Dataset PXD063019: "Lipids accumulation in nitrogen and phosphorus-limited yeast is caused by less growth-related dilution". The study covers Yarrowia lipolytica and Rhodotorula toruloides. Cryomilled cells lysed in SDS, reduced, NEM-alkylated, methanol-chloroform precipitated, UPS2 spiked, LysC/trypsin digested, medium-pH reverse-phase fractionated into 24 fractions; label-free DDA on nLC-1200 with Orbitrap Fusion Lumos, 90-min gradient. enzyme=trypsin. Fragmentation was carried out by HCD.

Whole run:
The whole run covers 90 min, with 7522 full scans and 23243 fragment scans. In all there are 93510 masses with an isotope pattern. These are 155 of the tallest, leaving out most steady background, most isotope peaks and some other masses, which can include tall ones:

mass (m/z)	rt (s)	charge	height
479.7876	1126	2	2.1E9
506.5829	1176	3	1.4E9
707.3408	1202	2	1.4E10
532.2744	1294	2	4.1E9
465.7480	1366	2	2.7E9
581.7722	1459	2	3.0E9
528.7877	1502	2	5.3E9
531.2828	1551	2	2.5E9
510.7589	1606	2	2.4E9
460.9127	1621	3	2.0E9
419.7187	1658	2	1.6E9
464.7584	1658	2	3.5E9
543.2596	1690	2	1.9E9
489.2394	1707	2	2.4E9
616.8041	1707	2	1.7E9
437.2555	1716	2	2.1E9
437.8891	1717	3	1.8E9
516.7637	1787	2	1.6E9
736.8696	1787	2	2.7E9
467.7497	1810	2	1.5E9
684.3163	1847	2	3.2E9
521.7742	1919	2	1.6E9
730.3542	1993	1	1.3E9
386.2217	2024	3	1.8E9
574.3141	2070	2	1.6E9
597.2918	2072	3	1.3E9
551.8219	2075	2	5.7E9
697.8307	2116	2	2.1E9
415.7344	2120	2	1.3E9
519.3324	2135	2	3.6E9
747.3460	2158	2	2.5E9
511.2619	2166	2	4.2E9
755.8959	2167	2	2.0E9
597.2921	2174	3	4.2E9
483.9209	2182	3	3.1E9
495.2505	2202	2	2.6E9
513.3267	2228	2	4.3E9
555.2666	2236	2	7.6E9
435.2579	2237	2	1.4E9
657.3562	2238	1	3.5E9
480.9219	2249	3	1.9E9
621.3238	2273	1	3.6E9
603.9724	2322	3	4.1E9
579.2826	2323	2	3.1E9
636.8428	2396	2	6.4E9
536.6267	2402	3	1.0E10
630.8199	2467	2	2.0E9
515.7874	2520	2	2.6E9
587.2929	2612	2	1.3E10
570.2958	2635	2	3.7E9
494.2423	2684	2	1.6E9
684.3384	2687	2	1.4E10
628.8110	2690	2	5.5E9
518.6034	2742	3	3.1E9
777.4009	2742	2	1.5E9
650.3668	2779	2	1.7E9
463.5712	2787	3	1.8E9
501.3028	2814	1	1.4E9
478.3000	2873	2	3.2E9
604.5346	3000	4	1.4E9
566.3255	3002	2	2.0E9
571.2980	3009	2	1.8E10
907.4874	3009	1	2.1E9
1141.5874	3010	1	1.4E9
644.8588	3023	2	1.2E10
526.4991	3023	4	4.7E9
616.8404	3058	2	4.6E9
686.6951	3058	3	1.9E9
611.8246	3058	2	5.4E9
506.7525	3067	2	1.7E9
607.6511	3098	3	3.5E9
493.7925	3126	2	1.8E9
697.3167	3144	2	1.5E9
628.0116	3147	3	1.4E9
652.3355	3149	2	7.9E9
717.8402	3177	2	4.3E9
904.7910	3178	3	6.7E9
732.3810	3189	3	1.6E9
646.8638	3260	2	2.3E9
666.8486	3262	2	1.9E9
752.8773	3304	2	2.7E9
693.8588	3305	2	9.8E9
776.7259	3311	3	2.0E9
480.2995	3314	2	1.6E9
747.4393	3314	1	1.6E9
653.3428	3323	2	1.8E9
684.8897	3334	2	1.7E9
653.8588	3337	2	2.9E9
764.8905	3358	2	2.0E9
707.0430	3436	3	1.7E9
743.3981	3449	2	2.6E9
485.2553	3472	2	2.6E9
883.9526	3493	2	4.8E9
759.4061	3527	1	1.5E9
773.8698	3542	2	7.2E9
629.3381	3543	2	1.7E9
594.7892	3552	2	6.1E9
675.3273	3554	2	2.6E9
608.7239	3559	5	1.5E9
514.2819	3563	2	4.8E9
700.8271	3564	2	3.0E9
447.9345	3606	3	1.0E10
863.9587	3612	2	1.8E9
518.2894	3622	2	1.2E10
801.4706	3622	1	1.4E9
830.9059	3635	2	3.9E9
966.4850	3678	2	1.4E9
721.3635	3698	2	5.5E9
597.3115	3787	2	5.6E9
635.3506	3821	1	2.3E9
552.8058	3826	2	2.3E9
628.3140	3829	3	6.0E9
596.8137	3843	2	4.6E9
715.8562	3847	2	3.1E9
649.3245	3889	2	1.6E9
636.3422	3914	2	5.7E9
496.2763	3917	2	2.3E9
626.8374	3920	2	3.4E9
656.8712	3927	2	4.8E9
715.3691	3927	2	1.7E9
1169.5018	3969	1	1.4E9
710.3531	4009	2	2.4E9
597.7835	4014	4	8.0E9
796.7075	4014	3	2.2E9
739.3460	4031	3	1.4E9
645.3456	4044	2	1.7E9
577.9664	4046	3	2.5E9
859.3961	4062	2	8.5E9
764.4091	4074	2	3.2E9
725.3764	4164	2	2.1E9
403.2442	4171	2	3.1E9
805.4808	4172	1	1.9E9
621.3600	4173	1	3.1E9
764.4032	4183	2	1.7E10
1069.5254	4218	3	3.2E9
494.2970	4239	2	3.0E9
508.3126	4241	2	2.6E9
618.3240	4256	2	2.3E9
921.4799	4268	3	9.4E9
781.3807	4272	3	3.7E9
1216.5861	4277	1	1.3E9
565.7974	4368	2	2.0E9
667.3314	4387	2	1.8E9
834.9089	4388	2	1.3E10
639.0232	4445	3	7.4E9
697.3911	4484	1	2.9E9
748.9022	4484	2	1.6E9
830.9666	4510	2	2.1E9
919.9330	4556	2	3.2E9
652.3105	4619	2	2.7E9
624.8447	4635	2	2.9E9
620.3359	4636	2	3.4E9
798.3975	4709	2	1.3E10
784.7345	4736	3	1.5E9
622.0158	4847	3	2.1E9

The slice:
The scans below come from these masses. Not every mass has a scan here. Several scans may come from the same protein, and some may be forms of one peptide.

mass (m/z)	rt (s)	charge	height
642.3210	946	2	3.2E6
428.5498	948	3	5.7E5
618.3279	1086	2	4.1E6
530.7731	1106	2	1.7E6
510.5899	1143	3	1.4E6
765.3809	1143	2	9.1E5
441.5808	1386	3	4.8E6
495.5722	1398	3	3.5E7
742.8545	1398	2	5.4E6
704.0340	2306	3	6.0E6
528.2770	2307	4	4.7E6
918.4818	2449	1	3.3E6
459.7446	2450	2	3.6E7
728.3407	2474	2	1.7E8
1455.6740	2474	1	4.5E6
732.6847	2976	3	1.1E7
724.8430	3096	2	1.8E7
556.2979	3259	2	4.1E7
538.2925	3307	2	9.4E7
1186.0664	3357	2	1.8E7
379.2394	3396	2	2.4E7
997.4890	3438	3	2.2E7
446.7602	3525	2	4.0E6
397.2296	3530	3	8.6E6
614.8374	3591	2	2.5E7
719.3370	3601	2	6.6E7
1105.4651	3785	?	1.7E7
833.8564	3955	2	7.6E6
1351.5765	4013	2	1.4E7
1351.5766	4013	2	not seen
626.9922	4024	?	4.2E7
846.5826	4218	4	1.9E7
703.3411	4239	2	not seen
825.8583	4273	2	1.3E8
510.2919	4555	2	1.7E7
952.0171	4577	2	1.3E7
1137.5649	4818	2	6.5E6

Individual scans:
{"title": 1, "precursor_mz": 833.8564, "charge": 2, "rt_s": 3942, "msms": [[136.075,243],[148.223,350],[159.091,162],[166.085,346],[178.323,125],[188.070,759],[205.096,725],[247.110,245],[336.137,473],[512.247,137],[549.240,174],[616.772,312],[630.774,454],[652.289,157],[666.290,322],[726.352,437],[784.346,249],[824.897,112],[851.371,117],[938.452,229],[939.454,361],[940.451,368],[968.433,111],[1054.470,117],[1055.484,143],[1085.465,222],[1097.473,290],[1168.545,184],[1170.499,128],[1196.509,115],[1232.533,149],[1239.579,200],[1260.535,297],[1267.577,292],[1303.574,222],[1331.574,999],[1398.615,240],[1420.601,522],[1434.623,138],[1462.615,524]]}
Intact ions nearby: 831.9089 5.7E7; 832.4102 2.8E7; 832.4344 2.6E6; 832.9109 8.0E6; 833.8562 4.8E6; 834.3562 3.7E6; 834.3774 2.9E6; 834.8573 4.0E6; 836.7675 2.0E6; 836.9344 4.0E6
Rank 1: VM(ox)SYMRPSEYAMW
Confidence: 0.99
Source protein: BY PROTMAP: gi|472580641|gb|EMS18425.1| NADH:ubiquinone oxidoreductase 21kD subunit [Rhodosporidium toruloides NP11] gi|647397128|emb|CDR39920.1| RHTO0S04e12024g1_1 [Rhodosporidium toruloides] (FGENESH: predicted gene_8.473, A0A0K3CJC5)
Peak assignments:
y1	205.096
y2	336.137
y9	1170.499
y11	1420.601
b2	247.110
b6	784.346
b8	968.433
b9	1097.473
b9(2+)	549.240
b10	1260.535
b10(2+)	630.774
b11	1331.574
b11(2+)	666.290
b12	1462.615
b11-CH4SO	1267.577
b12-CH4SO	1398.615
a10	1232.533
a11	1303.574
a12	1434.623
Y immonium	136.075
W immonium	159.091

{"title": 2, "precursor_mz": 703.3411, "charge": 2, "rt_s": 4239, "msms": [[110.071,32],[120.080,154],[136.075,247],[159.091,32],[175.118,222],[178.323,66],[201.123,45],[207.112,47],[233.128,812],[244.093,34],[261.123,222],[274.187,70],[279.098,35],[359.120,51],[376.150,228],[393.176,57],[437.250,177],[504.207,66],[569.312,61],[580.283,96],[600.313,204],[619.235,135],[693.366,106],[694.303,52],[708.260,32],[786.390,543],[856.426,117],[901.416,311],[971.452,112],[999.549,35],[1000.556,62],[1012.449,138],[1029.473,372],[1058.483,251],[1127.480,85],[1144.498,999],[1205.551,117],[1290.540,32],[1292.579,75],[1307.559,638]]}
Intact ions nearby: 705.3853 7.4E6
Rank 1: LSFSDYLNQYR
Confidence: 0.99
Source protein: non-specific serine/threonine protein kinase (AAT19DRAFT_9009, A0A2T0AIV1)
Peak assignments:
y1	175.118
y4	580.283
y5	693.366
y6	856.426
y7	971.452
y8	1058.483
y9	1205.551
y10	1292.579
b2	201.123
F immonium	120.080
Y immonium	136.075

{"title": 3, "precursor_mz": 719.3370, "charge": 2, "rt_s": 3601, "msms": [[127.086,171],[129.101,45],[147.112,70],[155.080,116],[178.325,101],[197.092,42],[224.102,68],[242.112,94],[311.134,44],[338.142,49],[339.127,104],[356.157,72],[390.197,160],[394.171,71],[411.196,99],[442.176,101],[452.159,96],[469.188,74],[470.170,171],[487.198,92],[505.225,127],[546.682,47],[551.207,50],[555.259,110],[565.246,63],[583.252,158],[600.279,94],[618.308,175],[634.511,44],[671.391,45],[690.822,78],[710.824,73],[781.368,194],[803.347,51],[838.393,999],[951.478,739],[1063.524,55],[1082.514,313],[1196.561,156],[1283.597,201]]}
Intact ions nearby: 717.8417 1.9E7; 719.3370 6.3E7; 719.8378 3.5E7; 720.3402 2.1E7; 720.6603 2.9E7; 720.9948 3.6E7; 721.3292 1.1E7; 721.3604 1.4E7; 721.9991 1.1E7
Rank 1: GPSNMLGYLDNEK
Confidence: 0.99
Source protein: Phenylacetyl-CoA ligase (AAT19DRAFT_13700, A0A2T0ACC6)
Peak assignments:
y1	147.112
y3	390.197
y4	505.225
y5	618.308
y6	781.368
y7	838.393
y8	951.478
y9	1082.514
y10	1196.561
y11	1283.597
y12(2+)	690.822
b2	155.080
b3	242.112
b4	356.157
b5	487.198
b6	600.279
y1-H2O	129.101
b3-H2O	224.102
b4-H2O	338.142
b4-NH3	339.127
b5-H2O	469.188
b5-NH3	470.170
b6-NH3	583.252
b8-NH3	803.347
a2	127.086
precursor-NH3(2+)	710.824

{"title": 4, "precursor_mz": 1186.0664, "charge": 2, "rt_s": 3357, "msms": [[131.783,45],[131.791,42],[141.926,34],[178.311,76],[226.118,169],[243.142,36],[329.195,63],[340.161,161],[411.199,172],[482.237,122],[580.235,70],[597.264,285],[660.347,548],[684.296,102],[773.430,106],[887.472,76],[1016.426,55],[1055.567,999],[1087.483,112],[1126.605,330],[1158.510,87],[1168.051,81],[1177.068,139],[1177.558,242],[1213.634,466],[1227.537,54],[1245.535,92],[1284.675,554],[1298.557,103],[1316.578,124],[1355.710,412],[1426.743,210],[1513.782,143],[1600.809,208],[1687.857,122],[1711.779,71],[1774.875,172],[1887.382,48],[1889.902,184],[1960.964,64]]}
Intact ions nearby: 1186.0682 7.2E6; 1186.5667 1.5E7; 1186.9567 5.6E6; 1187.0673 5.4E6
Rank 1: PQNAADSSSSAAASAPANLPFSGPR
Confidence: 0.99
Source protein: polynucleotide adenylyltransferase (FGENESH: predicted gene_10.208, A0A0K3CM36)
Peak assignments:
y3	329.195
y6	660.347
y7	773.430
y8	887.472
y10	1055.567
y11	1126.605
y12	1213.634
y13	1284.675
y14	1355.710
y15	1426.743
y16	1513.782
y17	1600.809
y18	1687.857
y19	1774.875
y20	1889.902
y21	1960.964
b2	226.118
b3	340.161
b4	411.199
b5	482.237
b6	597.264
b7	684.296
b11	1016.426
b12	1087.483
b13	1158.510
b14	1245.535
b15	1316.578
b19	1711.779
b6-NH3	580.235
b14-H2O	1227.537
b15-H2O	1298.557
precursor-H2O(2+)	1177.068
precursor-NH3(2+)	1177.558

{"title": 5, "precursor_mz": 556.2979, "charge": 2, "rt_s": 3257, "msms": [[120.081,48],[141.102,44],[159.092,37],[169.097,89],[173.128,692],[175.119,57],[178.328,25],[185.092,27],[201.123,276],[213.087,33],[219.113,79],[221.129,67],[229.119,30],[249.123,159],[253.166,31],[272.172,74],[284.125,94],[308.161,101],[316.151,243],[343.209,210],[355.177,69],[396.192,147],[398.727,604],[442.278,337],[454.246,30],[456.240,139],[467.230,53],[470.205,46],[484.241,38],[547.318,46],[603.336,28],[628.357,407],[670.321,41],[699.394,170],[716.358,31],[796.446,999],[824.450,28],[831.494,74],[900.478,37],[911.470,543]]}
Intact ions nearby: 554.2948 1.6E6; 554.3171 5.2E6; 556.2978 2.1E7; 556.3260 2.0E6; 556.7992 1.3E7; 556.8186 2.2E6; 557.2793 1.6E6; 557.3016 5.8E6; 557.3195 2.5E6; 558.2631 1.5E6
Rank 1: SLDPAWVAPR
Confidence: 0.99
Source protein: BY PROTMAP: gi|472584522|gb|EMS22108.1| thiamin pyrophosphokinase-related protein [Rhodosporidium toruloides NP11] gi|647399371|emb|CDR43997.1| RHTO0S08e09120g1_1 [Rhodosporidium toruloides] (FGENESH: predicted gene_5.620, A0A0K3CBT5)
Peak assignments:
y1	175.119
y2	272.172
y3	343.209
y4	442.278
y5	628.357
y6	699.394
y7	796.446
y7(2+)	398.727
y8	911.470
y8(2+)	456.240
b2	201.123
b3	316.151
b5	484.241
b6	670.321
a2	173.128
PA-CO internal	141.102
PA internal	169.097
DP-CO internal	185.092
DP internal	213.087
LD internal	229.119
DPA internal	284.125
PAW internal	355.177
PAWV internal	454.246
DPAW internal	470.205
W immonium	159.092

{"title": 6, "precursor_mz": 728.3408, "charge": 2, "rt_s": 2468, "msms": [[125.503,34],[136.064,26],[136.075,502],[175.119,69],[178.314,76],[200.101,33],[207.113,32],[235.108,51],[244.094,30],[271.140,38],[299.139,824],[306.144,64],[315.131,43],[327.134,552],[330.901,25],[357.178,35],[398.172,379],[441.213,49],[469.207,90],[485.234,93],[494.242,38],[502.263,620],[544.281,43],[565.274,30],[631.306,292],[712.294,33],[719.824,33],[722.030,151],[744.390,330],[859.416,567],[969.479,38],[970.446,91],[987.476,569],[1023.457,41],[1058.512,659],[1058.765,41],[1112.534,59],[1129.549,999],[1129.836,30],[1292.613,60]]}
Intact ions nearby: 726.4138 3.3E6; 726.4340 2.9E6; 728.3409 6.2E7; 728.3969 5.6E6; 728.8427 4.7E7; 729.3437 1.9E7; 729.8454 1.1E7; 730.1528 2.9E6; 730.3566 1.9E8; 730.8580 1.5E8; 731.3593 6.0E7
Rank 1: YYAAQDLEPTER
Confidence: 0.99
Source protein: RHTO0S03e04060g1_1 (RHTO0S_03e04060g, A0A061ALV1)
Peak assignments:
y1	175.119
y4	502.263
y5	631.306
y6	744.390
y7	859.416
y8	987.476
y8(2+)	494.242
y9	1058.512
y10	1129.549
y10(2+)	565.274
y11	1292.613
b2	327.134
b3	398.172
b4	469.207
b6	712.294
y4-NH3	485.234
y8-NH3	970.446
a2	299.139
a4	441.213
precursor-NH3(2+)	719.824
AQ internal	200.101
YA-CO internal	207.113
YA internal	235.108
QD internal	244.094
AAQ internal	271.140
YAA internal	306.144
AQD internal	315.131
QDL internal	357.178
Y immonium	136.075

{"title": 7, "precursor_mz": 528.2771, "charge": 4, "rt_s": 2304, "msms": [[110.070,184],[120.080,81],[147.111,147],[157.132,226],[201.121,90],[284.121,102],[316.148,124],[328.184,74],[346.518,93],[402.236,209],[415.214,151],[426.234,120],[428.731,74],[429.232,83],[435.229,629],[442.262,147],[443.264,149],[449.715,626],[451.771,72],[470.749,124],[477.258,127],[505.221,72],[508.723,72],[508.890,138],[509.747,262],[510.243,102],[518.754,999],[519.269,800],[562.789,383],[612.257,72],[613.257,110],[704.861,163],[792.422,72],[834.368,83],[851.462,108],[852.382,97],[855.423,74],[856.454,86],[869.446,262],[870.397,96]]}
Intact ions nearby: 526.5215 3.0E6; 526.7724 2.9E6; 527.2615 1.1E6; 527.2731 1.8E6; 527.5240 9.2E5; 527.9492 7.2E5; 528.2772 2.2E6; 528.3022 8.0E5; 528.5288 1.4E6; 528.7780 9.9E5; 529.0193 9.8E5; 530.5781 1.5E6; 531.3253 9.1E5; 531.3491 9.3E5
Rank 1: ATEVSTLGNLSPAPGSTHSRK
Confidence: 0.90
Source protein: Ribosomal protein L18e/L15P (AAT19DRAFT_8950, A0A2T0AIR1)
Peak assignments:
y1	147.111
y8	869.446
y8(2+)	435.229
y9(2+)	470.749
y10(2+)	519.269
y10(3+)	346.518
y11(2+)	562.789
y14(2+)	704.861
b3-H2O	284.121
b9-H2O	855.423
LS internal	201.121
EVS internal	316.148
H immonium	110.070

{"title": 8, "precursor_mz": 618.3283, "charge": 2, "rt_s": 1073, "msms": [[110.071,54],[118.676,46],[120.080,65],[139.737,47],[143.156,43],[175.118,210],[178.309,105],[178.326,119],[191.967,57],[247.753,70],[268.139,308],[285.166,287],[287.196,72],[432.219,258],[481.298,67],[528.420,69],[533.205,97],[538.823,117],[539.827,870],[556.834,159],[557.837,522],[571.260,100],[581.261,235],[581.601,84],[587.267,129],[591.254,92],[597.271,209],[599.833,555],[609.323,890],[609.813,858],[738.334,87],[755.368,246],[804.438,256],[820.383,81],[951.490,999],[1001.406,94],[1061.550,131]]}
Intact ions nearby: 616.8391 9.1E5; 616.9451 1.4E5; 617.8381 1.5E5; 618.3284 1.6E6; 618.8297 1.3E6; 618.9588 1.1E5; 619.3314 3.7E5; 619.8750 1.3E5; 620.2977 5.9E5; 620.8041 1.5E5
Rank 1: QRPVPPEAGER
Confidence: 0.90
Source protein: Cell division control protein 42 (FGENESH: predicted gene_7.353, A0A061BLP8)
Peak assignments:
y1	175.118
y4	432.219
y7	755.368
y9	951.490
b2	285.166
b7	804.438
b10	1061.550
y7-NH3	738.334
b2-NH3	268.139
precursor-H2O(2+)	609.323
precursor-NH3(2+)	609.813

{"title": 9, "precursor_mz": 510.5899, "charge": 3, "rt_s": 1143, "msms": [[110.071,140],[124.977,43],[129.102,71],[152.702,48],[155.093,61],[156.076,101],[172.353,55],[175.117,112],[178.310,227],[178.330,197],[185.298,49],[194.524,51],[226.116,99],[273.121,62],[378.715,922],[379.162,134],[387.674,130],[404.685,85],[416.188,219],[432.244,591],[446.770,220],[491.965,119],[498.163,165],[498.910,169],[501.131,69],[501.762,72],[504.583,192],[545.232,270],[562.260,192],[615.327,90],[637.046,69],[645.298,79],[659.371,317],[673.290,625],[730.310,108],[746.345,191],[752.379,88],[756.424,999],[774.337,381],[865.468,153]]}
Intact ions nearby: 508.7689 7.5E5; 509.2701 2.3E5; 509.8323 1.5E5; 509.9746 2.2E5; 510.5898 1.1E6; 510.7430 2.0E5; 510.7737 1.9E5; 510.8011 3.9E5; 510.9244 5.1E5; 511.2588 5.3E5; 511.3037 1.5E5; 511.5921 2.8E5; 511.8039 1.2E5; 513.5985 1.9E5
Rank 1: RSGDEQTPGAVPSTK
Confidence: 0.90
Source protein: BY PROTMAP: gi|472583313|gb|EMS20956.1| serine/threonine-protein kinase TTK/MPS1 [Rhodosporidium toruloides NP11] gi|647401718|emb|CDR48073.1| RHTO0S16e00672g1_1 [Rhodosporidium toruloides] (FGENESH: predicted gene_9.134, A0A0K3CJU9)
Peak assignments:
y4	432.244
y7	659.371
y8	756.424
y8(2+)	378.715
b4	416.188
b5	545.232
b5(2+)	273.121
b6	673.290
b7	774.337
b7(2+)	387.674
y1-H2O	129.102
b7-NH3(2+)	379.162
a6	645.298
a7	746.345
precursor-H2O(3+)	504.583
PGA internal	226.116

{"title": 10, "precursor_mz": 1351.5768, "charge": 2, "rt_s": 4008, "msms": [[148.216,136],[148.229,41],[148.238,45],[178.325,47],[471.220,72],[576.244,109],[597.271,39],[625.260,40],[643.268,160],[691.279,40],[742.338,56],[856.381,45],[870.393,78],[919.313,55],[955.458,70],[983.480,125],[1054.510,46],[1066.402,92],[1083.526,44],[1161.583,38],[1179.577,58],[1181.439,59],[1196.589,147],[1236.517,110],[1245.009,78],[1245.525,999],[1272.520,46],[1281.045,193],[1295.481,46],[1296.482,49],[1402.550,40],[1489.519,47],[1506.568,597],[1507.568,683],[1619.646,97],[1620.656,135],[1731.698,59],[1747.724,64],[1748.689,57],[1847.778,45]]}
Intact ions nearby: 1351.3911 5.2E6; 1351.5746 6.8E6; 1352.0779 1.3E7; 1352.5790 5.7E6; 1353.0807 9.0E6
Rank 1: AAAPGSTQGDVQLPNNDFC(nem)DSC(nem)GGK
Confidence: 0.90
Source protein: PHD-type domain-containing protein (FGENESH: predicted gene_7.287, A0A0K3CLF5)
Peak assignments:
y5	576.244
y6	691.279
y7	919.313
y8	1066.402
y9	1181.439
y10	1295.481
y12	1506.568
y13	1619.646
y14	1747.724
y22(2+)	1245.009
b10	856.381
b11	955.458
b12	1083.526
b13	1196.589
y12-NH3	1489.519
y22-NH3(2+)	1236.517
b13-NH3	1179.577
PGSTQ internal	471.220
y10 iso1	1296.482
y12 iso1	1507.568
y13 iso1	1620.656

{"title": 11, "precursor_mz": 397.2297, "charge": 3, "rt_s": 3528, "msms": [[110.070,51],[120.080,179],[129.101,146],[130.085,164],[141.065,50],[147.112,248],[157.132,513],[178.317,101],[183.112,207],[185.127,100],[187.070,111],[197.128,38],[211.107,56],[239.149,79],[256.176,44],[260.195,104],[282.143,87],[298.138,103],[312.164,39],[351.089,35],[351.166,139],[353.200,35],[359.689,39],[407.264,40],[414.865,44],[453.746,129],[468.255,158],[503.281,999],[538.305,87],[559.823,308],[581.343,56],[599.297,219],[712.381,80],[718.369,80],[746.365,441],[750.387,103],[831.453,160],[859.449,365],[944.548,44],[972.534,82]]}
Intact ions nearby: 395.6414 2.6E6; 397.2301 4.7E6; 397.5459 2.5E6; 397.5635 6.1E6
Rank 1: ALVRPDMFIK
Confidence: 0.99
Source protein: Ribosomal protein L18e/L15P (AAT19DRAFT_8950, A0A2T0AIR1)
Peak assignments:
y1	147.112
y2	260.195
y3	407.264
y4	538.305
y6	750.387
y7(2+)	453.746
y8(2+)	503.281
y9(2+)	559.823
b2	185.127
y1-H2O	129.101
y1-NH3	130.085
a2	157.132
VR internal	256.176
VRPD internal	468.255
F immonium	120.080

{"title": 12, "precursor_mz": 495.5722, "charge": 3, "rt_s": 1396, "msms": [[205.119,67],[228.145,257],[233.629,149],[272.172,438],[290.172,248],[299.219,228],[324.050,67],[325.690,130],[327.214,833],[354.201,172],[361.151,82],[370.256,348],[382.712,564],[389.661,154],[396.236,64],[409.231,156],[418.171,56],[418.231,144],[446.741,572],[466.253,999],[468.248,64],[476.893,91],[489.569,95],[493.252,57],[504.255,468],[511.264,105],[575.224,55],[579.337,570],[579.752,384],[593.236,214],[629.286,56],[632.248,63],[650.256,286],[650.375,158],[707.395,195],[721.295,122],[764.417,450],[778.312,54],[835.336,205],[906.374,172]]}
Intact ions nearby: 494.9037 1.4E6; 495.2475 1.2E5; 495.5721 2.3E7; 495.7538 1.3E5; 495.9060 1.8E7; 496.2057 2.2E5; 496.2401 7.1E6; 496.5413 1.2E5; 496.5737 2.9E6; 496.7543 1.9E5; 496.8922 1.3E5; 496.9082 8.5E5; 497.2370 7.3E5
Rank 1: RAVC(triox)DGAGGALGHPR
Confidence: 0.90
Source protein: Zinc finger CHCC-type domain-containing protein (AAT19DRAFT_12543, A0A2T0AGK6)
Peak assignments:
y2	272.172
y3	409.231
y3(2+)	205.119
y4	466.253
y4(2+)	233.629
y5	579.337
y5(2+)	290.172
y6	650.375
y6(2+)	325.690
y7	707.395
y7(2+)	354.201
y8	764.417
y8(2+)	382.712
y9(2+)	418.231
y10(2+)	446.741
y11(2+)	504.255
y12(2+)	579.752
y13(2+)	629.286
b2	228.145
b3	327.214
b5	593.236
b6	650.256
b7	721.295
b7(2+)	361.151
b8	778.312
b8(2+)	389.661
b9	835.336
b9(2+)	418.171
b10	906.374
b5-H2O	575.224
b6-H2O	632.248
a3	299.219
precursor-H2O(3+)	489.569
C(triox)DG internal	324.050

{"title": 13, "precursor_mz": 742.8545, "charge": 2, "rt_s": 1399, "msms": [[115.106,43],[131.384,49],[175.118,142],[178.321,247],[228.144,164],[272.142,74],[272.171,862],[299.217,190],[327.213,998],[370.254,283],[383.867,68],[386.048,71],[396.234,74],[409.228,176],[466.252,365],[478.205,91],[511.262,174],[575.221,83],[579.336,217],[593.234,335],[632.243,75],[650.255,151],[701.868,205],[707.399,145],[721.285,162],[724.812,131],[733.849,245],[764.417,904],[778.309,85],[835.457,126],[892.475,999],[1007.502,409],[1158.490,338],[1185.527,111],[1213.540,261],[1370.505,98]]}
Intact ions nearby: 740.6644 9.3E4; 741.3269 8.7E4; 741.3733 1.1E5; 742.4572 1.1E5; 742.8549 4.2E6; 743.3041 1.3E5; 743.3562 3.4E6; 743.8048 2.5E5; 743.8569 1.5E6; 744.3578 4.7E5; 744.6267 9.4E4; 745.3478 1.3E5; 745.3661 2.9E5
The same neutral mass as scan 12, in a different charge state and at about the same time. Shared peaks include scan 12's b7, b8, y2, y3, y4, y5, y7 and y8.
Rank 1: RAVC(triox)DGAGGALGHPR
Confidence: 0.90
Source protein: Zinc finger CHCC-type domain-containing protein (AAT19DRAFT_12543, A0A2T0AGK6)
Peak assignments:
y1	175.118
y2	272.171
y3	409.228
y4	466.252
y5	579.336
y7	707.399
y8	764.417
y9	835.457
y10	892.475
y11	1007.502
y12	1158.490
b2	228.144
b3	327.213
b4	478.205
b5	593.234
b6	650.255
b7	721.285
b8	778.309
b13	1213.540
b5-H2O	575.221
b6-H2O	632.243
a3	299.217
precursor-H2O(2+)	733.849

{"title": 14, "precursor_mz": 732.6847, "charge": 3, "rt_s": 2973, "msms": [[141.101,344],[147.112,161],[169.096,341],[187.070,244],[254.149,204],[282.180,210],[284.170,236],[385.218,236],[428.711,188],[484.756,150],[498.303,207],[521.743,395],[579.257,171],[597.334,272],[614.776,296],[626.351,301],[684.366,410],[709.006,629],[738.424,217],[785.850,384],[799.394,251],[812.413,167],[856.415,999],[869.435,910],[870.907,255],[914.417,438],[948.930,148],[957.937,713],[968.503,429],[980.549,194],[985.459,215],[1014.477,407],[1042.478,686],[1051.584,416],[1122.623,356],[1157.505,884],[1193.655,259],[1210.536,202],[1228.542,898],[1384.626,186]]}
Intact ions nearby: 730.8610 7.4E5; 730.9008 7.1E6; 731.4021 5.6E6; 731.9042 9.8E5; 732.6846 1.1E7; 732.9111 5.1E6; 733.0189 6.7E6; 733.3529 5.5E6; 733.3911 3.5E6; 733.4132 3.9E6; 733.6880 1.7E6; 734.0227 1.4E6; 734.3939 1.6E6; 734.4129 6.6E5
Rank 1: APLSSGIADGVADGEGDGELTHK
Confidence: 0.98
Source protein: BY PROTMAP: gi|472583313|gb|EMS20956.1| serine/threonine-protein kinase TTK/MPS1 [Rhodosporidium toruloides NP11] gi|647401718|emb|CDR48073.1| RHTO0S16e00672g1_1 [Rhodosporidium toruloides] (FGENESH: predicted gene_9.134, A0A0K3CJU9)
Peak assignments:
y1	147.112
y2	284.170
y3	385.218
y4	498.303
y6	684.366
y7	799.394
y8	856.415
y8(2+)	428.711
y9	985.459
y10	1042.478
y10(2+)	521.743
y11	1157.505
y11(2+)	579.257
y12	1228.542
y12(2+)	614.776
y14	1384.626
y16(2+)	785.850
y18(2+)	870.907
y19(2+)	914.417
y20(2+)	957.937
y21(2+)	1014.477
y22(3+)	709.006
b2	169.096
b3	282.180
b7	626.351
b9	812.413
b10	869.435
b11	968.503
y12-H2O	1210.536
y20-H2O(2+)	948.930
a2	141.101
AD internal	187.070

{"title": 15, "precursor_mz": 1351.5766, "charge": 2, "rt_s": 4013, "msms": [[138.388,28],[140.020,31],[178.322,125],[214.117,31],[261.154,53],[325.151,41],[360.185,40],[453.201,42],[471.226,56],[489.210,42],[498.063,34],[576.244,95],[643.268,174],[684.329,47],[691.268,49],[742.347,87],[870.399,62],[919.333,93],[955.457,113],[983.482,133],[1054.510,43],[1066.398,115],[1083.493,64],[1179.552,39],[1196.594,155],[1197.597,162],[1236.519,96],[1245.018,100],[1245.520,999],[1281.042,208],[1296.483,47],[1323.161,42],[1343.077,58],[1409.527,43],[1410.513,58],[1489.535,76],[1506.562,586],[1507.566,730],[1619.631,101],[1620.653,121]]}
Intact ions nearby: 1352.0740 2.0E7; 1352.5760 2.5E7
The same precursor as scan 10 and at about the same time. The peaks in common include that scan's b13, y5, y6, y7, y8, y12, y13 and y22(2+).
Rank 1: AAAPGSTQGDVQLPNNDFC(nem)DSC(nem)GGK
Confidence: 0.99
Source protein: PHD-type domain-containing protein (FGENESH: predicted gene_7.287, A0A0K3CLF5)
Peak assignments:
y3	261.154
y4	489.210
y5	576.244
y6	691.268
y7	919.333
y8	1066.398
y11	1409.527
y12	1506.562
y13	1619.631
y22(2+)	1245.018
b3	214.117
b8	684.329
b11	955.457
b12	1083.493
b13	1196.594
y12-NH3	1489.535
y22-NH3(2+)	1236.519
b13-NH3	1179.552
precursor-NH3(2+)	1343.077
b13 iso1	1197.597
y12 iso1	1507.566

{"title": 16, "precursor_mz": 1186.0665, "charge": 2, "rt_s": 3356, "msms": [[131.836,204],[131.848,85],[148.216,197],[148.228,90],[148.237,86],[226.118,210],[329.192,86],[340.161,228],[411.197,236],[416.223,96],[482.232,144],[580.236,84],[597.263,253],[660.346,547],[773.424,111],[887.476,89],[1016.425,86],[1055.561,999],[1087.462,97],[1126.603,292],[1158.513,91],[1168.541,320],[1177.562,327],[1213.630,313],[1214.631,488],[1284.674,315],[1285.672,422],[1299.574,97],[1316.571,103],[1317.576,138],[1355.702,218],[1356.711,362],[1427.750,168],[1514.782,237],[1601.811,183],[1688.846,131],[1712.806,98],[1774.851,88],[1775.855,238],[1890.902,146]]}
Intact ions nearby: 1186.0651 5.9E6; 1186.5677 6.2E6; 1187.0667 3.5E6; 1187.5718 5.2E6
Same precursor as scan 4 and at about the same time. Recurring here: scan 4's y7, y8, y10, y11, y12, y13, y14 and y19.
Rank 1: PQNAADSSSSAAASAPANLPFSGPR
Confidence: 0.99
Source protein: polynucleotide adenylyltransferase (FGENESH: predicted gene_10.208, A0A0K3CM36)
Peak assignments:
y3	329.192
y4	416.223
y6	660.346
y7	773.424
y8	887.476
y10	1055.561
y11	1126.603
y12	1213.630
y13	1284.674
y14	1355.702
y19	1774.851
b2	226.118
b3	340.161
b4	411.197
b5	482.232
b6	597.263
b11	1016.425
b12	1087.462
b13	1158.513
b15	1316.571
b6-NH3	580.236
precursor-NH3(2+)	1177.562
y13 iso1	1285.672
b15 iso1	1317.576
y14 iso1	1356.711

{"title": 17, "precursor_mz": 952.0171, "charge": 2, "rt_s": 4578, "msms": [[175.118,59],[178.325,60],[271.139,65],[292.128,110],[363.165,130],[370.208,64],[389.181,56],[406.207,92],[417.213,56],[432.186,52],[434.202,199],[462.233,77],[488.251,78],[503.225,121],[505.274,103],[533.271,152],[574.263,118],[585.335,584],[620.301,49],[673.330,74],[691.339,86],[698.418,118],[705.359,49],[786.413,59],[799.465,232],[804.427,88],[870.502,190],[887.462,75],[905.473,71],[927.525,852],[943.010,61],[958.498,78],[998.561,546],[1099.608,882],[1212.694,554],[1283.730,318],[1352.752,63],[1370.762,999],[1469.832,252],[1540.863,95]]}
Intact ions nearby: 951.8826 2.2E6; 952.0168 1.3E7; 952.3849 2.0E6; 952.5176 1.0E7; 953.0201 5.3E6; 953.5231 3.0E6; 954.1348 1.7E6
Rank 1: AYGAAVSALTAGATIPLAER
Confidence: 0.99
Source protein: Phosphatase and actin regulator (FGENESH: predicted gene_12.18, A0A0K3CMS9)
Peak assignments:
y1	175.118
y5	585.335
y6	698.418
y7	799.465
y8	870.502
y9	927.525
y10	998.561
y11	1099.608
y12	1212.694
y13	1283.730
y14	1370.762
y15	1469.832
y16	1540.863
b3	292.128
b4	363.165
b5	434.202
b6	533.271
b7	620.301
b8	691.339
b9	804.427
b10	905.473
y14-H2O	1352.752
b8-H2O	673.330
b9-H2O	786.413
b10-H2O	887.462
b11-H2O	958.498
a5	406.207
a6	505.274
precursor-H2O(2+)	943.010

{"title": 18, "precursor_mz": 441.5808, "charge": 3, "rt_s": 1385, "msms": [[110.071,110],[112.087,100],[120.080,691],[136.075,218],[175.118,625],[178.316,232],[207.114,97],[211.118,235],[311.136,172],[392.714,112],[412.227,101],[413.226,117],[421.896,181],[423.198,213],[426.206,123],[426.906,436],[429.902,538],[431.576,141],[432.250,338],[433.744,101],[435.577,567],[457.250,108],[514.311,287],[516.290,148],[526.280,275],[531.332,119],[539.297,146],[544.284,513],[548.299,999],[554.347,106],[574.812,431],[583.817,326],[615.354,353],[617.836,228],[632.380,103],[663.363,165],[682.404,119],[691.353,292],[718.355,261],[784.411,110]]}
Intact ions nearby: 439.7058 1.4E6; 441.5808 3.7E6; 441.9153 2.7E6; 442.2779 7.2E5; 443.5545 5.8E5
Rank 1: ARGTASFTSIRR
Confidence: 0.99
Source protein: Cytochrome oxidase complex assembly protein 1-domain containing protein (FGENESH: predicted gene_5.374, A0A0K3CDI0)
Peak assignments:
y1	175.118
y4	531.332
y5	632.380
y7(2+)	433.744
y10(2+)	548.299
b5	457.250
b6	544.284
b7	691.353
b11(2+)	574.812
y4-NH3	514.311
y5-NH3	615.354
y10-H2O(2+)	539.297
y11-NH3(2+)	617.836
b2-NH3	211.118
b6-H2O	526.280
a6	516.290
precursor-H2O(3+)	435.577
R-NH3 immonium	112.087
F immonium	120.080

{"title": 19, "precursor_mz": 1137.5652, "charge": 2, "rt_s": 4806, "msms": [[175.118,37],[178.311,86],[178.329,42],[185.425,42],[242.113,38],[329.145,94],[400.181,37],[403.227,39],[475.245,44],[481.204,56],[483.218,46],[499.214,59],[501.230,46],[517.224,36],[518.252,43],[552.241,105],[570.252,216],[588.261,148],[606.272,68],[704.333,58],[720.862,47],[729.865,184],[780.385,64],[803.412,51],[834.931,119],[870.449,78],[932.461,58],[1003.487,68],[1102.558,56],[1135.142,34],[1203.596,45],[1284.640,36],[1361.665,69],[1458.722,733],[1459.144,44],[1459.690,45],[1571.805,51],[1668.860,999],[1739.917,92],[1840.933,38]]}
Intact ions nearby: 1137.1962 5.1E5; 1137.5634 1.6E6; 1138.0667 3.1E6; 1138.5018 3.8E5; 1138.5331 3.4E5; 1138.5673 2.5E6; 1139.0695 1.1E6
Rank 1: SSTASTAPLPGTTVAEVWDIDR
Confidence: 0.99
Source protein: non-specific serine/threonine protein kinase (AAT19DRAFT_9009, A0A2T0AIV1)
Peak assignments:
y1	175.118
y3	403.227
y4	518.252
y5	704.333
y6	803.412
y7	932.461
y8	1003.487
y9	1102.558
y10	1203.596
y12	1361.665
y13	1458.722
y13(2+)	729.865
y14	1571.805
y15	1668.860
y15(2+)	834.931
y16	1739.917
y16(2+)	870.449
y17	1840.933
b7	606.272
y4-NH3	501.230
y13-H2O(2+)	720.862
b4-H2O	329.145
b6-H2O	517.224
b7-H2O	588.261

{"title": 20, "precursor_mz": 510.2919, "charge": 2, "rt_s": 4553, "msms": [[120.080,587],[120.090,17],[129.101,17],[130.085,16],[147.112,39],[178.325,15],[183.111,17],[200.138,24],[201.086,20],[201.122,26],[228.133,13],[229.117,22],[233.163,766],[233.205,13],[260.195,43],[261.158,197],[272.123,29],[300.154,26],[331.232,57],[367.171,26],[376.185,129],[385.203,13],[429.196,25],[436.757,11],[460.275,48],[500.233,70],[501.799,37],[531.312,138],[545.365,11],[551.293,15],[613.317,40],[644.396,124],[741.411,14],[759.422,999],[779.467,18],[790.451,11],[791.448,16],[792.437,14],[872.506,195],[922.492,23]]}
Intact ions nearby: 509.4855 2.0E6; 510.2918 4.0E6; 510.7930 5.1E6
Rank 1: FLDLAEALK
Confidence: 0.99
Source protein: non-specific serine/threonine protein kinase (AAT19DRAFT_9009, A0A2T0AIV1)
Peak assignments:
y1	147.112
y2	260.195
y3	331.232
y4	460.275
y5	531.312
y6	644.396
y7	759.422
y8	872.506
y8(2+)	436.757
b2	261.158
b3	376.185
y1-H2O	129.101
y1-NH3	130.085
y7-H2O	741.411
a2	233.163
AE internal	201.086
LD-CO internal	201.122
LD internal	229.117
AEA internal	272.123
DLA internal	300.154
DLAE internal	429.196
F immonium	120.080

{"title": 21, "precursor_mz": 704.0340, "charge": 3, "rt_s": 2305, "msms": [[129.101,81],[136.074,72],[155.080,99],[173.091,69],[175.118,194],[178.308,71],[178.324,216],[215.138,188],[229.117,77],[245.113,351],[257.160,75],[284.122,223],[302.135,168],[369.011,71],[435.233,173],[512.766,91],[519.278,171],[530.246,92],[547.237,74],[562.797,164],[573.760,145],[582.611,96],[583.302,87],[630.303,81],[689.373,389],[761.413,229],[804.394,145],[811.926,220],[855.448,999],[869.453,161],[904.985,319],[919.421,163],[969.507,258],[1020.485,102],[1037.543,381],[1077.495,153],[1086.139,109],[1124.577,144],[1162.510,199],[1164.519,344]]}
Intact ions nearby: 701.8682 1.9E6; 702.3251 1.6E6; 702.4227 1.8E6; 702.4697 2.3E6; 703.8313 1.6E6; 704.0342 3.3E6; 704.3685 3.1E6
Same neutral mass as scan 7, at another charge and at about the same time. Recurring here: scan 7's y8, y8(2+), y10(2+) and y11(2+).
Rank 1: ATEVSTLGNLSPAPGSTHSRK
Confidence: 0.90
Source protein: Ribosomal protein L18e/L15P (AAT19DRAFT_8950, A0A2T0AIR1)
Peak assignments:
y8	869.453
y8(2+)	435.233
y10	1037.543
y10(2+)	519.278
y11	1124.577
y11(2+)	562.797
y15(2+)	761.413
y16(2+)	811.926
y17(2+)	855.448
y18(2+)	904.985
y19(2+)	969.507
b2	173.091
b3	302.135
y1-H2O	129.101
b2-H2O	155.080
b3-H2O	284.122
TL internal	215.138
EV internal	229.117

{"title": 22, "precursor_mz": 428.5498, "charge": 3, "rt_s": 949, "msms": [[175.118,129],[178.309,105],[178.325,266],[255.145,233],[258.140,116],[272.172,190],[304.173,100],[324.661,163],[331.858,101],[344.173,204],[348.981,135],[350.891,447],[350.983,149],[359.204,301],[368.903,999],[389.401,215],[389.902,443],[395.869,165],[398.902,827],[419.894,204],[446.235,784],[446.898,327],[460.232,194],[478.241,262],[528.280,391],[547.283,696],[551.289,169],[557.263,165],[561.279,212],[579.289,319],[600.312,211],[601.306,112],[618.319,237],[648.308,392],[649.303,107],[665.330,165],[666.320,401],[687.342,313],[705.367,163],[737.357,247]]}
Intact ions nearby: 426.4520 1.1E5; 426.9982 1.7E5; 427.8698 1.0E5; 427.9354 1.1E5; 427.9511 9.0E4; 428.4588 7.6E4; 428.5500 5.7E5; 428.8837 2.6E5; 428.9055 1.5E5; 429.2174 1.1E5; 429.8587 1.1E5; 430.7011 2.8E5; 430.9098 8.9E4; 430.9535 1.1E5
Rank 1: RFSSTSATSSPR
Confidence: 0.99
Source protein: non-specific serine/threonine protein kinase (AAT19DRAFT_9009, A0A2T0AIV1)
Peak assignments:
y1	175.118
y2	272.172
y3	359.204
y4	446.235
y5	547.283
y6	618.319
b2	304.173
b4	478.241
b5	579.289
b6	666.320
b7	737.357
y2-NH3	255.145
y6-H2O	600.312
y7-H2O	687.342
y7-H2O(2+)	344.173
b4-H2O	460.232
b5-H2O	561.279
b6-H2O	648.308
b6-H2O(2+)	324.661
a5	551.289

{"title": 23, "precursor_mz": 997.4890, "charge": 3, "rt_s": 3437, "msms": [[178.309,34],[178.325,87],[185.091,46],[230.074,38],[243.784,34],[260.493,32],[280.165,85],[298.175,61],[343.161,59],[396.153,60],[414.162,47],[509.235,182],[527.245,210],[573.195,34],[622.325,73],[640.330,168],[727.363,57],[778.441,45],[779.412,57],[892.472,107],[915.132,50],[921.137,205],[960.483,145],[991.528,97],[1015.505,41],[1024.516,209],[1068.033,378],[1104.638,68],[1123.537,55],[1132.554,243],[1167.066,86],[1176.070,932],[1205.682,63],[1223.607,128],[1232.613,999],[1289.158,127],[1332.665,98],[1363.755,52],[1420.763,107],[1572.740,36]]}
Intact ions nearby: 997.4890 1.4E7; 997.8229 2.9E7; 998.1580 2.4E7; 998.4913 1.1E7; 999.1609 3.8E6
Rank 1: GGDPSILSESGASSSTHGGTTLVNTAATSSLK
Confidence: 0.99
Source protein: BY PROTMAP: gi|472583313|gb|EMS20956.1| serine/threonine-protein kinase TTK/MPS1 [Rhodosporidium toruloides NP11] gi|647401718|emb|CDR48073.1| RHTO0S16e00672g1_1 [Rhodosporidium toruloides] (FGENESH: predicted gene_9.134, A0A0K3CJU9)
Peak assignments:
y9	892.472
y11	1104.638
y12	1205.682
y14	1363.755
y15	1420.763
y16(2+)	779.412
y20(2+)	960.483
y22(2+)	1024.516
y23(2+)	1068.033
y24(2+)	1132.554
y25(2+)	1176.070
y26(2+)	1232.613
y27(2+)	1289.158
y28(2+)	1332.665
y29(3+)	921.137
b3	230.074
b5	414.162
b6	527.245
b7	640.330
b8	727.363
y22-H2O(2+)	1015.505
y24-H2O(2+)	1123.537
y25-H2O(2+)	1167.066
y26-H2O(2+)	1223.607
b5-H2O	396.153
b6-H2O	509.235
b7-H2O	622.325
PS internal	185.091
PSI-H2O internal	280.165
PSI internal	298.175

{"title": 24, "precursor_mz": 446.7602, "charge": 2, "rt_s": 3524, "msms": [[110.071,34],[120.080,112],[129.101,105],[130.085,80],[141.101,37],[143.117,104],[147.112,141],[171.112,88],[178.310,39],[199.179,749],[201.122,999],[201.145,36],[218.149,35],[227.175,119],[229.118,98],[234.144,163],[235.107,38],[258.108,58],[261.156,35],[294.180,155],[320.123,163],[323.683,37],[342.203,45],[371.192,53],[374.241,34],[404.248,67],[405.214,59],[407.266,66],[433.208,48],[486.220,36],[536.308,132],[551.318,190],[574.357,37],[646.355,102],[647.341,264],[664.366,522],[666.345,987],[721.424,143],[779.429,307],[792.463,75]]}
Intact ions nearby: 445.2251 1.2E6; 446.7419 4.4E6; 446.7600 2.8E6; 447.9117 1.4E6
Rank 1: LIDFGISK
Confidence: 0.99
Source protein: BY PROTMAP: gi|472583313|gb|EMS20956.1| serine/threonine-protein kinase TTK/MPS1 [Rhodosporidium toruloides NP11] gi|647401718|emb|CDR48073.1| RHTO0S16e00672g1_1 [Rhodosporidium toruloides] (FGENESH: predicted gene_9.134, A0A0K3CJU9)
Peak assignments:
y1	147.112
y2	234.144
y4	404.248
y5	551.318
y6	666.345
y7	779.429
b2	227.175
b3	342.203
y1-H2O	129.101
y1-NH3	130.085
a2	199.179
IS internal	201.122
ID internal	229.118
DFG internal	320.123
IDFG internal	433.208
F immonium	120.080
Likely also present: VAFSLLNK (2+), giving b2 171.112, y2 261.156, y3 374.241, b4 405.214, y5 574.357, y6 721.424, y7 792.463

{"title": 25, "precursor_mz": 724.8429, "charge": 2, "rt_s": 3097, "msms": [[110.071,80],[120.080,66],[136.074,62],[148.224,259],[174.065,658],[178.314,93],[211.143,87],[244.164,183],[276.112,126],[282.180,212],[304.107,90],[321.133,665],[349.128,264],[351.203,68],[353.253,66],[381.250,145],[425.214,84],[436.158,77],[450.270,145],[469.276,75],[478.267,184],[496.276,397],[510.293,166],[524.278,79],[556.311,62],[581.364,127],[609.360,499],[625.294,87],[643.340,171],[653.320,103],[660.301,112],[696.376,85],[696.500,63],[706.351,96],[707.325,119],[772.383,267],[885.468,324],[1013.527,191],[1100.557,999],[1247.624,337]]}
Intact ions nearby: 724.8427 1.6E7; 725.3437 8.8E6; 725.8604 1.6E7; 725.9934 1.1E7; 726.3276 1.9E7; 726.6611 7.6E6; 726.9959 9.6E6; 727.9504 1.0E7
Rank 1: unassigned

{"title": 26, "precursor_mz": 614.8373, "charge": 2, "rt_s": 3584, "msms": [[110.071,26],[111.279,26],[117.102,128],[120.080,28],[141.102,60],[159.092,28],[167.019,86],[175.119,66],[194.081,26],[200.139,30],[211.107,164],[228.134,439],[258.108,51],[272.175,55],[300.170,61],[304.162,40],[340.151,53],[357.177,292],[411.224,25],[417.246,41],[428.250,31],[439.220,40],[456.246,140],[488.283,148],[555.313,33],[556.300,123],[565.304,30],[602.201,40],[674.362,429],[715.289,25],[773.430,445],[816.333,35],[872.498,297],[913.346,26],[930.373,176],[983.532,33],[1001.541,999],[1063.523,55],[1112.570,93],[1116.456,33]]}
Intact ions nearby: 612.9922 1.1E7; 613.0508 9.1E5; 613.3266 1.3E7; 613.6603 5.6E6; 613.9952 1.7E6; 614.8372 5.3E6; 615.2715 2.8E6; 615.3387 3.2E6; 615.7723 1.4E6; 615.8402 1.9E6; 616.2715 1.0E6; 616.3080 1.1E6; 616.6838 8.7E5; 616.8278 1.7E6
Rank 1: VQEVVWAIER
Confidence: 0.99
Source protein: Snf7-domain containing protein (AAT19DRAFT_15587, A0A2T0A7N5)
Peak assignments:
y1	175.119
y2	304.162
y3	417.246
y4	488.283
y5	674.362
y6	773.430
y7	872.498
y8	1001.541
y9(2+)	565.304
b2	228.134
b3	357.177
b4	456.246
b5	555.313
y8-H2O	983.532
y9-NH3	1112.570
y9-H2O(2+)	556.300
b2-NH3	211.107
b3-NH3	340.151
b4-NH3	439.220
a2	200.139
a4	428.250
QE internal	258.108
W immonium	159.092

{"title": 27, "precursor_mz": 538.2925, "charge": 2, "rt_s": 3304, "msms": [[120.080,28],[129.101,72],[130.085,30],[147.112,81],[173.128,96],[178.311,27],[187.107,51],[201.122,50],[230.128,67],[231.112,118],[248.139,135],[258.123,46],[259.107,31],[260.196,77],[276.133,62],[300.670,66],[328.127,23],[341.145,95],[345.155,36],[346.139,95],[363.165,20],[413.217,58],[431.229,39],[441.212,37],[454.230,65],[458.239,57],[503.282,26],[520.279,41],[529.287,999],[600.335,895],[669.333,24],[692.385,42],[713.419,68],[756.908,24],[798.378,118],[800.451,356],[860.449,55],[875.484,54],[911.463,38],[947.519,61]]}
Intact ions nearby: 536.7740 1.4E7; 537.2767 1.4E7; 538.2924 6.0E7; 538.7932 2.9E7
Rank 1: QFSLPNEIK
Confidence: 0.99
Source protein: PHD-type domain-containing protein (FGENESH: predicted gene_7.287, A0A0K3CLF5)
Peak assignments:
y1	147.112
y2	260.196
y4	503.282
y5	600.335
y5(2+)	300.670
y6	713.419
y7	800.451
y8	947.519
b2	276.133
b3	363.165
y1-H2O	129.101
y1-NH3	130.085
b2-H2O	258.123
b2-NH3	259.107
b3-H2O	345.155
b3-NH3	346.139
b4-H2O	458.239
b6-H2O	669.333
b7-H2O	798.378
b8-H2O	911.463
a2	248.139
precursor-H2O(2+)	529.287
SL-CO internal	173.128
SL internal	201.122
PNE internal	341.145
LPNE internal	454.230
F immonium	120.080

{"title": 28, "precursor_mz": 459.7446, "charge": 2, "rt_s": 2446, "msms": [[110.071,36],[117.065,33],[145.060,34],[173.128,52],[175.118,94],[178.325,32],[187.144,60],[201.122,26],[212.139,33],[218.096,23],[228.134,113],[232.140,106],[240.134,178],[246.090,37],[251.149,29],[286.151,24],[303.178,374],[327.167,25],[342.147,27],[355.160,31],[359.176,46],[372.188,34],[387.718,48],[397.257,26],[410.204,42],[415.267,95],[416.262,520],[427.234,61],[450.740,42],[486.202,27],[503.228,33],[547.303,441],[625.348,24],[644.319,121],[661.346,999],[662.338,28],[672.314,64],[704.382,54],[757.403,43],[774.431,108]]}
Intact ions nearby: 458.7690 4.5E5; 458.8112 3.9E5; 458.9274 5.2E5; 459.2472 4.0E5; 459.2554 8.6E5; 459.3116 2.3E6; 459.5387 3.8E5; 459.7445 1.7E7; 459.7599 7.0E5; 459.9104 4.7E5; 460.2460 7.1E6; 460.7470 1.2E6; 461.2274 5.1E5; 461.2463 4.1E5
Rank 1: GSINMLAGR
Confidence: 0.99
Source protein: Cytochrome oxidase complex assembly protein 1-domain containing protein (FGENESH: predicted gene_5.374, A0A0K3CDI0)
Peak assignments:
y1	175.118
y2	232.140
y3	303.178
y4	416.262
y5	547.303
y6	661.346
y7	774.431
y7(2+)	387.718
b2	145.060
b4	372.188
b5	503.228
y3-NH3	286.151
y6-NH3	644.319
y7-NH3	757.403
b3-H2O	240.134
b4-NH3	355.160
b5-NH3	486.202
a2	117.065
precursor-H2O(2+)	450.740
SI-CO internal	173.128
SI internal	201.122
NM-CO internal	218.096
IN internal	228.134
NM internal	246.090
INM internal	359.176

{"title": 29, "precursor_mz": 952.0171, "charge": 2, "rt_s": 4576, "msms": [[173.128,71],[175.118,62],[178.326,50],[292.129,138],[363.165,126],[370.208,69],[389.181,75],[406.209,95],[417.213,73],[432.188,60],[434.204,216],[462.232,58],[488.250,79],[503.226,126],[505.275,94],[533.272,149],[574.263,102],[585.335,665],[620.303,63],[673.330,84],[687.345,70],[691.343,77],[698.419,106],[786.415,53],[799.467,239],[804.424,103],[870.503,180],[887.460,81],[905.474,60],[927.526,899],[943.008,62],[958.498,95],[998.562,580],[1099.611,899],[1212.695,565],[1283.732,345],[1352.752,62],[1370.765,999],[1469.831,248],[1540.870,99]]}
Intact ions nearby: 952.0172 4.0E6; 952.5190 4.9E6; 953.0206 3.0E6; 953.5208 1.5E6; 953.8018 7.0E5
Same precursor as scan 17 and at about the same time. Shared peaks include that scan's y9, y10, y11, y12, y13, y14, y15 and y16.
Rank 1: AYGAAVSALTAGATIPLAER
Confidence: 0.99
Source protein: Phosphatase and actin regulator (FGENESH: predicted gene_12.18, A0A0K3CMS9)
Peak assignments:
y1	175.118
y5	585.335
y6	698.419
y7	799.467
y8	870.503
y9	927.526
y10	998.562
y11	1099.611
y12	1212.695
y13	1283.732
y14	1370.765
y15	1469.831
y16	1540.870
b3	292.129
b4	363.165
b5	434.204
b6	533.272
b7	620.303
b8	691.343
b9	804.424
b10	905.474
y14-H2O	1352.752
b8-H2O	673.330
b9-H2O	786.415
b10-H2O	887.460
b11-H2O	958.498
a5	406.209
a6	505.275
precursor-H2O(2+)	943.008

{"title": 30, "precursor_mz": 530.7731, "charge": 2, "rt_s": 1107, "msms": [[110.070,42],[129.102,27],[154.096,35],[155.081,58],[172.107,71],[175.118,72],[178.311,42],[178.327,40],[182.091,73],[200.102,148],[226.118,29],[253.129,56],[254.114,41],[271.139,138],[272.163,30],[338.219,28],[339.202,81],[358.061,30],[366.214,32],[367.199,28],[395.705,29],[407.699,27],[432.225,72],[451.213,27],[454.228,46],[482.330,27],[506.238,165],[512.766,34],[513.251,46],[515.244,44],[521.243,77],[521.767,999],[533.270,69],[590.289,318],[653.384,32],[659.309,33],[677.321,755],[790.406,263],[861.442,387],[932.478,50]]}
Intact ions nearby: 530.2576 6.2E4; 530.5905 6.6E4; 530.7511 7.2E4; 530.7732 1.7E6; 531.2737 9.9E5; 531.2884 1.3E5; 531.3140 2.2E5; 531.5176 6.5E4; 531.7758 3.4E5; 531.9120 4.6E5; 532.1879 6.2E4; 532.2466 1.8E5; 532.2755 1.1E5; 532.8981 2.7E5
Rank 1: QAALSGTGAER
Confidence: 0.99
Source protein: Competence/damage-inducible protein CinA (FGENESH: predicted gene_6.4, A0A0K3CJ52)
Peak assignments:
y1	175.118
y4	432.225
y5	533.270
y6	590.289
y7	677.321
y8	790.406
y8(2+)	395.705
y9	861.442
y10	932.478
b2	200.102
b3	271.139
y7-H2O	659.309
b2-H2O	182.091
b3-H2O	253.129
b3-NH3	254.114
b4-H2O	366.214
b4-NH3	367.199
b5-NH3	454.228
a2	172.107
precursor-H2O(2+)	521.767
ALS internal	272.163

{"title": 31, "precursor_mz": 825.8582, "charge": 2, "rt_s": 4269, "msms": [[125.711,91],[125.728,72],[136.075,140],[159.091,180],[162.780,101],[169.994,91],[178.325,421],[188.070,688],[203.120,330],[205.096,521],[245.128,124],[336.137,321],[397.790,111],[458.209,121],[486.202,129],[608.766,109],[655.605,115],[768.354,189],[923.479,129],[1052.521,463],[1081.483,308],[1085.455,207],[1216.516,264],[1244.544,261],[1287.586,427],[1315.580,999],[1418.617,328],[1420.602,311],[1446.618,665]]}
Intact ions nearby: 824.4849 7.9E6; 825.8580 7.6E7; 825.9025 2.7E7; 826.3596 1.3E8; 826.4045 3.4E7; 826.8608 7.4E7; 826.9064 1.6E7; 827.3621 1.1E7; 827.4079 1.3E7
Relative to scan 1, this peptide measures about 16.00 Da lighter. The peaks in common include that scan's y1, y2 and y11. Moved by the same mass: scan 1's b6 to 768.354, b9 to 1081.483, b10 to 1244.544, b11 to 1315.580, b12 to 1446.618.
Rank 1: VMSYMRPSEYAMW
Confidence: 0.99
Source protein: BY PROTMAP: gi|472580641|gb|EMS18425.1| NADH:ubiquinone oxidoreductase 21kD subunit [Rhodosporidium toruloides NP11] gi|647397128|emb|CDR39920.1| RHTO0S04e12024g1_1 [Rhodosporidium toruloides] (FGENESH: predicted gene_8.473, A0A0K3CJC5)
Peak assignments:
y1	205.096
y2	336.137
y11	1420.602
b6	768.354
b9	1081.483
b10	1244.544
b11	1315.580
b12	1446.618
a2	203.120
a11	1287.586
a12	1418.617
Y immonium	136.075
W immonium	159.091

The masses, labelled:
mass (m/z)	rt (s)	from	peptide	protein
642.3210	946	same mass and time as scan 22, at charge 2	RFSSTSATSSPR	non-specific serine/threonine protein kinase (A0A2T0AIV1)
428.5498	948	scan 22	RFSSTSATSSPR	non-specific serine/threonine protein kinase (A0A2T0AIV1)
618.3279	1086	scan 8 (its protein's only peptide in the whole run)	QRPVPPEAGER	Cell division control protein 42 (A0A061BLP8) (rests on one peptide)
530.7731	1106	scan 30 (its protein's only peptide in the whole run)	QAALSGTGAER	Competence/damage-inducible protein CinA (A0A0K3CJ52) (rests on one peptide)
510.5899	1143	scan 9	RSGDEQTPGAVPSTK	BY PROTMAP: gi|472583313|gb|EMS20956.1| serine/threonine-protein kinase TTK/MPS1 [Rhodosporidium toruloides NP11] gi|647401718|emb|CDR48073.1| RHTO0S16e00672g1_1 [Rhodosporidium toruloides] (A0A0K3CJU9)
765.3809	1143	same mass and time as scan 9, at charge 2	RSGDEQTPGAVPSTK	BY PROTMAP: gi|472583313|gb|EMS20956.1| serine/threonine-protein kinase TTK/MPS1 [Rhodosporidium toruloides NP11] gi|647401718|emb|CDR48073.1| RHTO0S16e00672g1_1 [Rhodosporidium toruloides] (A0A0K3CJU9)
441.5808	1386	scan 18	ARGTASFTSIRR	Cytochrome oxidase complex assembly protein 1-domain containing protein (A0A0K3CDI0)
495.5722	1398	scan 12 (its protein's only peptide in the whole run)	RAVC(triox)DGAGGALGHPR	Zinc finger CHCC-type domain-containing protein (A0A2T0AGK6) (rests on one peptide)
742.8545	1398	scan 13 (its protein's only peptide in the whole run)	RAVC(triox)DGAGGALGHPR	Zinc finger CHCC-type domain-containing protein (A0A2T0AGK6) (rests on one peptide)
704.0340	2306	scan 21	ATEVSTLGNLSPAPGSTHSRK	Ribosomal protein L18e/L15P (A0A2T0AIR1)
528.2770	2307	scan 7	ATEVSTLGNLSPAPGSTHSRK	Ribosomal protein L18e/L15P (A0A2T0AIR1)
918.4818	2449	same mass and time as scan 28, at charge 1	GSINMLAGR	Cytochrome oxidase complex assembly protein 1-domain containing protein (A0A0K3CDI0)
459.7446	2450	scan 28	GSINMLAGR	Cytochrome oxidase complex assembly protein 1-domain containing protein (A0A0K3CDI0)
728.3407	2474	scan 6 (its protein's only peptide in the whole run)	YYAAQDLEPTER	RHTO0S03e04060g1_1 (A0A061ALV1) (rests on one peptide)
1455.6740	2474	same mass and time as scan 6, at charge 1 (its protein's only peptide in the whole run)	YYAAQDLEPTER	RHTO0S03e04060g1_1 (A0A061ALV1) (rests on one peptide)
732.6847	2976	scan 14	APLSSGIADGVADGEGDGELTHK	BY PROTMAP: gi|472583313|gb|EMS20956.1| serine/threonine-protein kinase TTK/MPS1 [Rhodosporidium toruloides NP11] gi|647401718|emb|CDR48073.1| RHTO0S16e00672g1_1 [Rhodosporidium toruloides] (A0A0K3CJU9)
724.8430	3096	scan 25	unlabelled	-
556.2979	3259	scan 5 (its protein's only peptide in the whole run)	SLDPAWVAPR	BY PROTMAP: gi|472584522|gb|EMS22108.1| thiamin pyrophosphokinase-related protein [Rhodosporidium toruloides NP11] gi|647399371|emb|CDR43997.1| RHTO0S08e09120g1_1 [Rhodosporidium toruloides] (A0A0K3CBT5) (rests on one peptide)
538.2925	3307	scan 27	QFSLPNEIK	PHD-type domain-containing protein (A0A0K3CLF5)
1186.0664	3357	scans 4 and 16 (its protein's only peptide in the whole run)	PQNAADSSSSAAASAPANLPFSGPR	polynucleotide adenylyltransferase (A0A0K3CM36) (rests on one peptide)
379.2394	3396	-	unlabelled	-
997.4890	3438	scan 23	GGDPSILSESGASSSTHGGTTLVNTAATSSLK	BY PROTMAP: gi|472583313|gb|EMS20956.1| serine/threonine-protein kinase TTK/MPS1 [Rhodosporidium toruloides NP11] gi|647401718|emb|CDR48073.1| RHTO0S16e00672g1_1 [Rhodosporidium toruloides] (A0A0K3CJU9)
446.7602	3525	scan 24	LIDFGISK	BY PROTMAP: gi|472583313|gb|EMS20956.1| serine/threonine-protein kinase TTK/MPS1 [Rhodosporidium toruloides NP11] gi|647401718|emb|CDR48073.1| RHTO0S16e00672g1_1 [Rhodosporidium toruloides] (A0A0K3CJU9)
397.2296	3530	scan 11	ALVRPDMFIK	Ribosomal protein L18e/L15P (A0A2T0AIR1)
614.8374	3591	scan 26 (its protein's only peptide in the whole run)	VQEVVWAIER	Snf7-domain containing protein (A0A2T0A7N5) (rests on one peptide)
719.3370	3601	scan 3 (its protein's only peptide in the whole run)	GPSNMLGYLDNEK	Phenylacetyl-CoA ligase (A0A2T0ACC6) (rests on one peptide)
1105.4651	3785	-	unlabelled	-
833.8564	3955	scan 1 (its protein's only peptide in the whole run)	VM(ox)SYMRPSEYAMW	BY PROTMAP: gi|472580641|gb|EMS18425.1| NADH:ubiquinone oxidoreductase 21kD subunit [Rhodosporidium toruloides NP11] gi|647397128|emb|CDR39920.1| RHTO0S04e12024g1_1 [Rhodosporidium toruloides] (A0A0K3CJC5) (rests on one peptide)
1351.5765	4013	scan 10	AAAPGSTQGDVQLPNNDFC(nem)DSC(nem)GGK	PHD-type domain-containing protein (A0A0K3CLF5)
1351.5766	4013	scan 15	AAAPGSTQGDVQLPNNDFC(nem)DSC(nem)GGK	PHD-type domain-containing protein (A0A0K3CLF5)
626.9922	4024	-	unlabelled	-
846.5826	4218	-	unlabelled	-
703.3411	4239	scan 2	LSFSDYLNQYR	non-specific serine/threonine protein kinase (A0A2T0AIV1)
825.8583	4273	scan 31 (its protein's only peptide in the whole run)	VMSYMRPSEYAMW	BY PROTMAP: gi|472580641|gb|EMS18425.1| NADH:ubiquinone oxidoreductase 21kD subunit [Rhodosporidium toruloides NP11] gi|647397128|emb|CDR39920.1| RHTO0S04e12024g1_1 [Rhodosporidium toruloides] (A0A0K3CJC5) (rests on one peptide)
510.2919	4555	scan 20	FLDLAEALK	non-specific serine/threonine protein kinase (A0A2T0AIV1)
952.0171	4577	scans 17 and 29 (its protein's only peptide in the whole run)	AYGAAVSALTAGATIPLAER	Phosphatase and actin regulator (A0A0K3CMS9) (rests on one peptide)
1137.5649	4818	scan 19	SSTASTAPLPGTTVAEVWDIDR	non-specific serine/threonine protein kinase (A0A2T0AIV1)

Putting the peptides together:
- Scans 2, 19, 20 and 22: 4 peptides of non-specific serine/threonine protein kinase (AAT19DRAFT_9009, A0A2T0AIV1). These scans cover residues 301-311, 565-573, 926-937 and 1406-1427 of its 1696 residues.
- Scans 7, 11 and 21: 2 peptides of Ribosomal protein L18e/L15P (AAT19DRAFT_8950, A0A2T0AIR1). These scans cover residues 62-82 and 230-239 of its 310 residues.
- Scans 9, 14, 23 and 24: 4 peptides of BY PROTMAP: gi|472583313|gb|EMS20956.1| serine/threonine-protein kinase TTK/MPS1 [Rhodosporidium toruloides NP11] gi|647401718|emb|CDR48073.1| RHTO0S16e00672g1_1 [Rhodosporidium toruloides] (FGENESH: predicted gene_9.134, A0A0K3CJU9). These scans cover residues 192-214, 625-656, 1021-1028 and 1168-1182 of its 1235 residues.
- Scans 10, 15 and 27: 2 peptides of PHD-type domain-containing protein (FGENESH: predicted gene_7.287, A0A0K3CLF5). These scans cover residues 114-138 and 205-213 of its 767 residues.
- Scans 18 and 28: 2 peptides of Cytochrome oxidase complex assembly protein 1-domain containing protein (FGENESH: predicted gene_5.374, A0A0K3CDI0). These scans cover residues 152-160 and 172-183 of its 220 residues.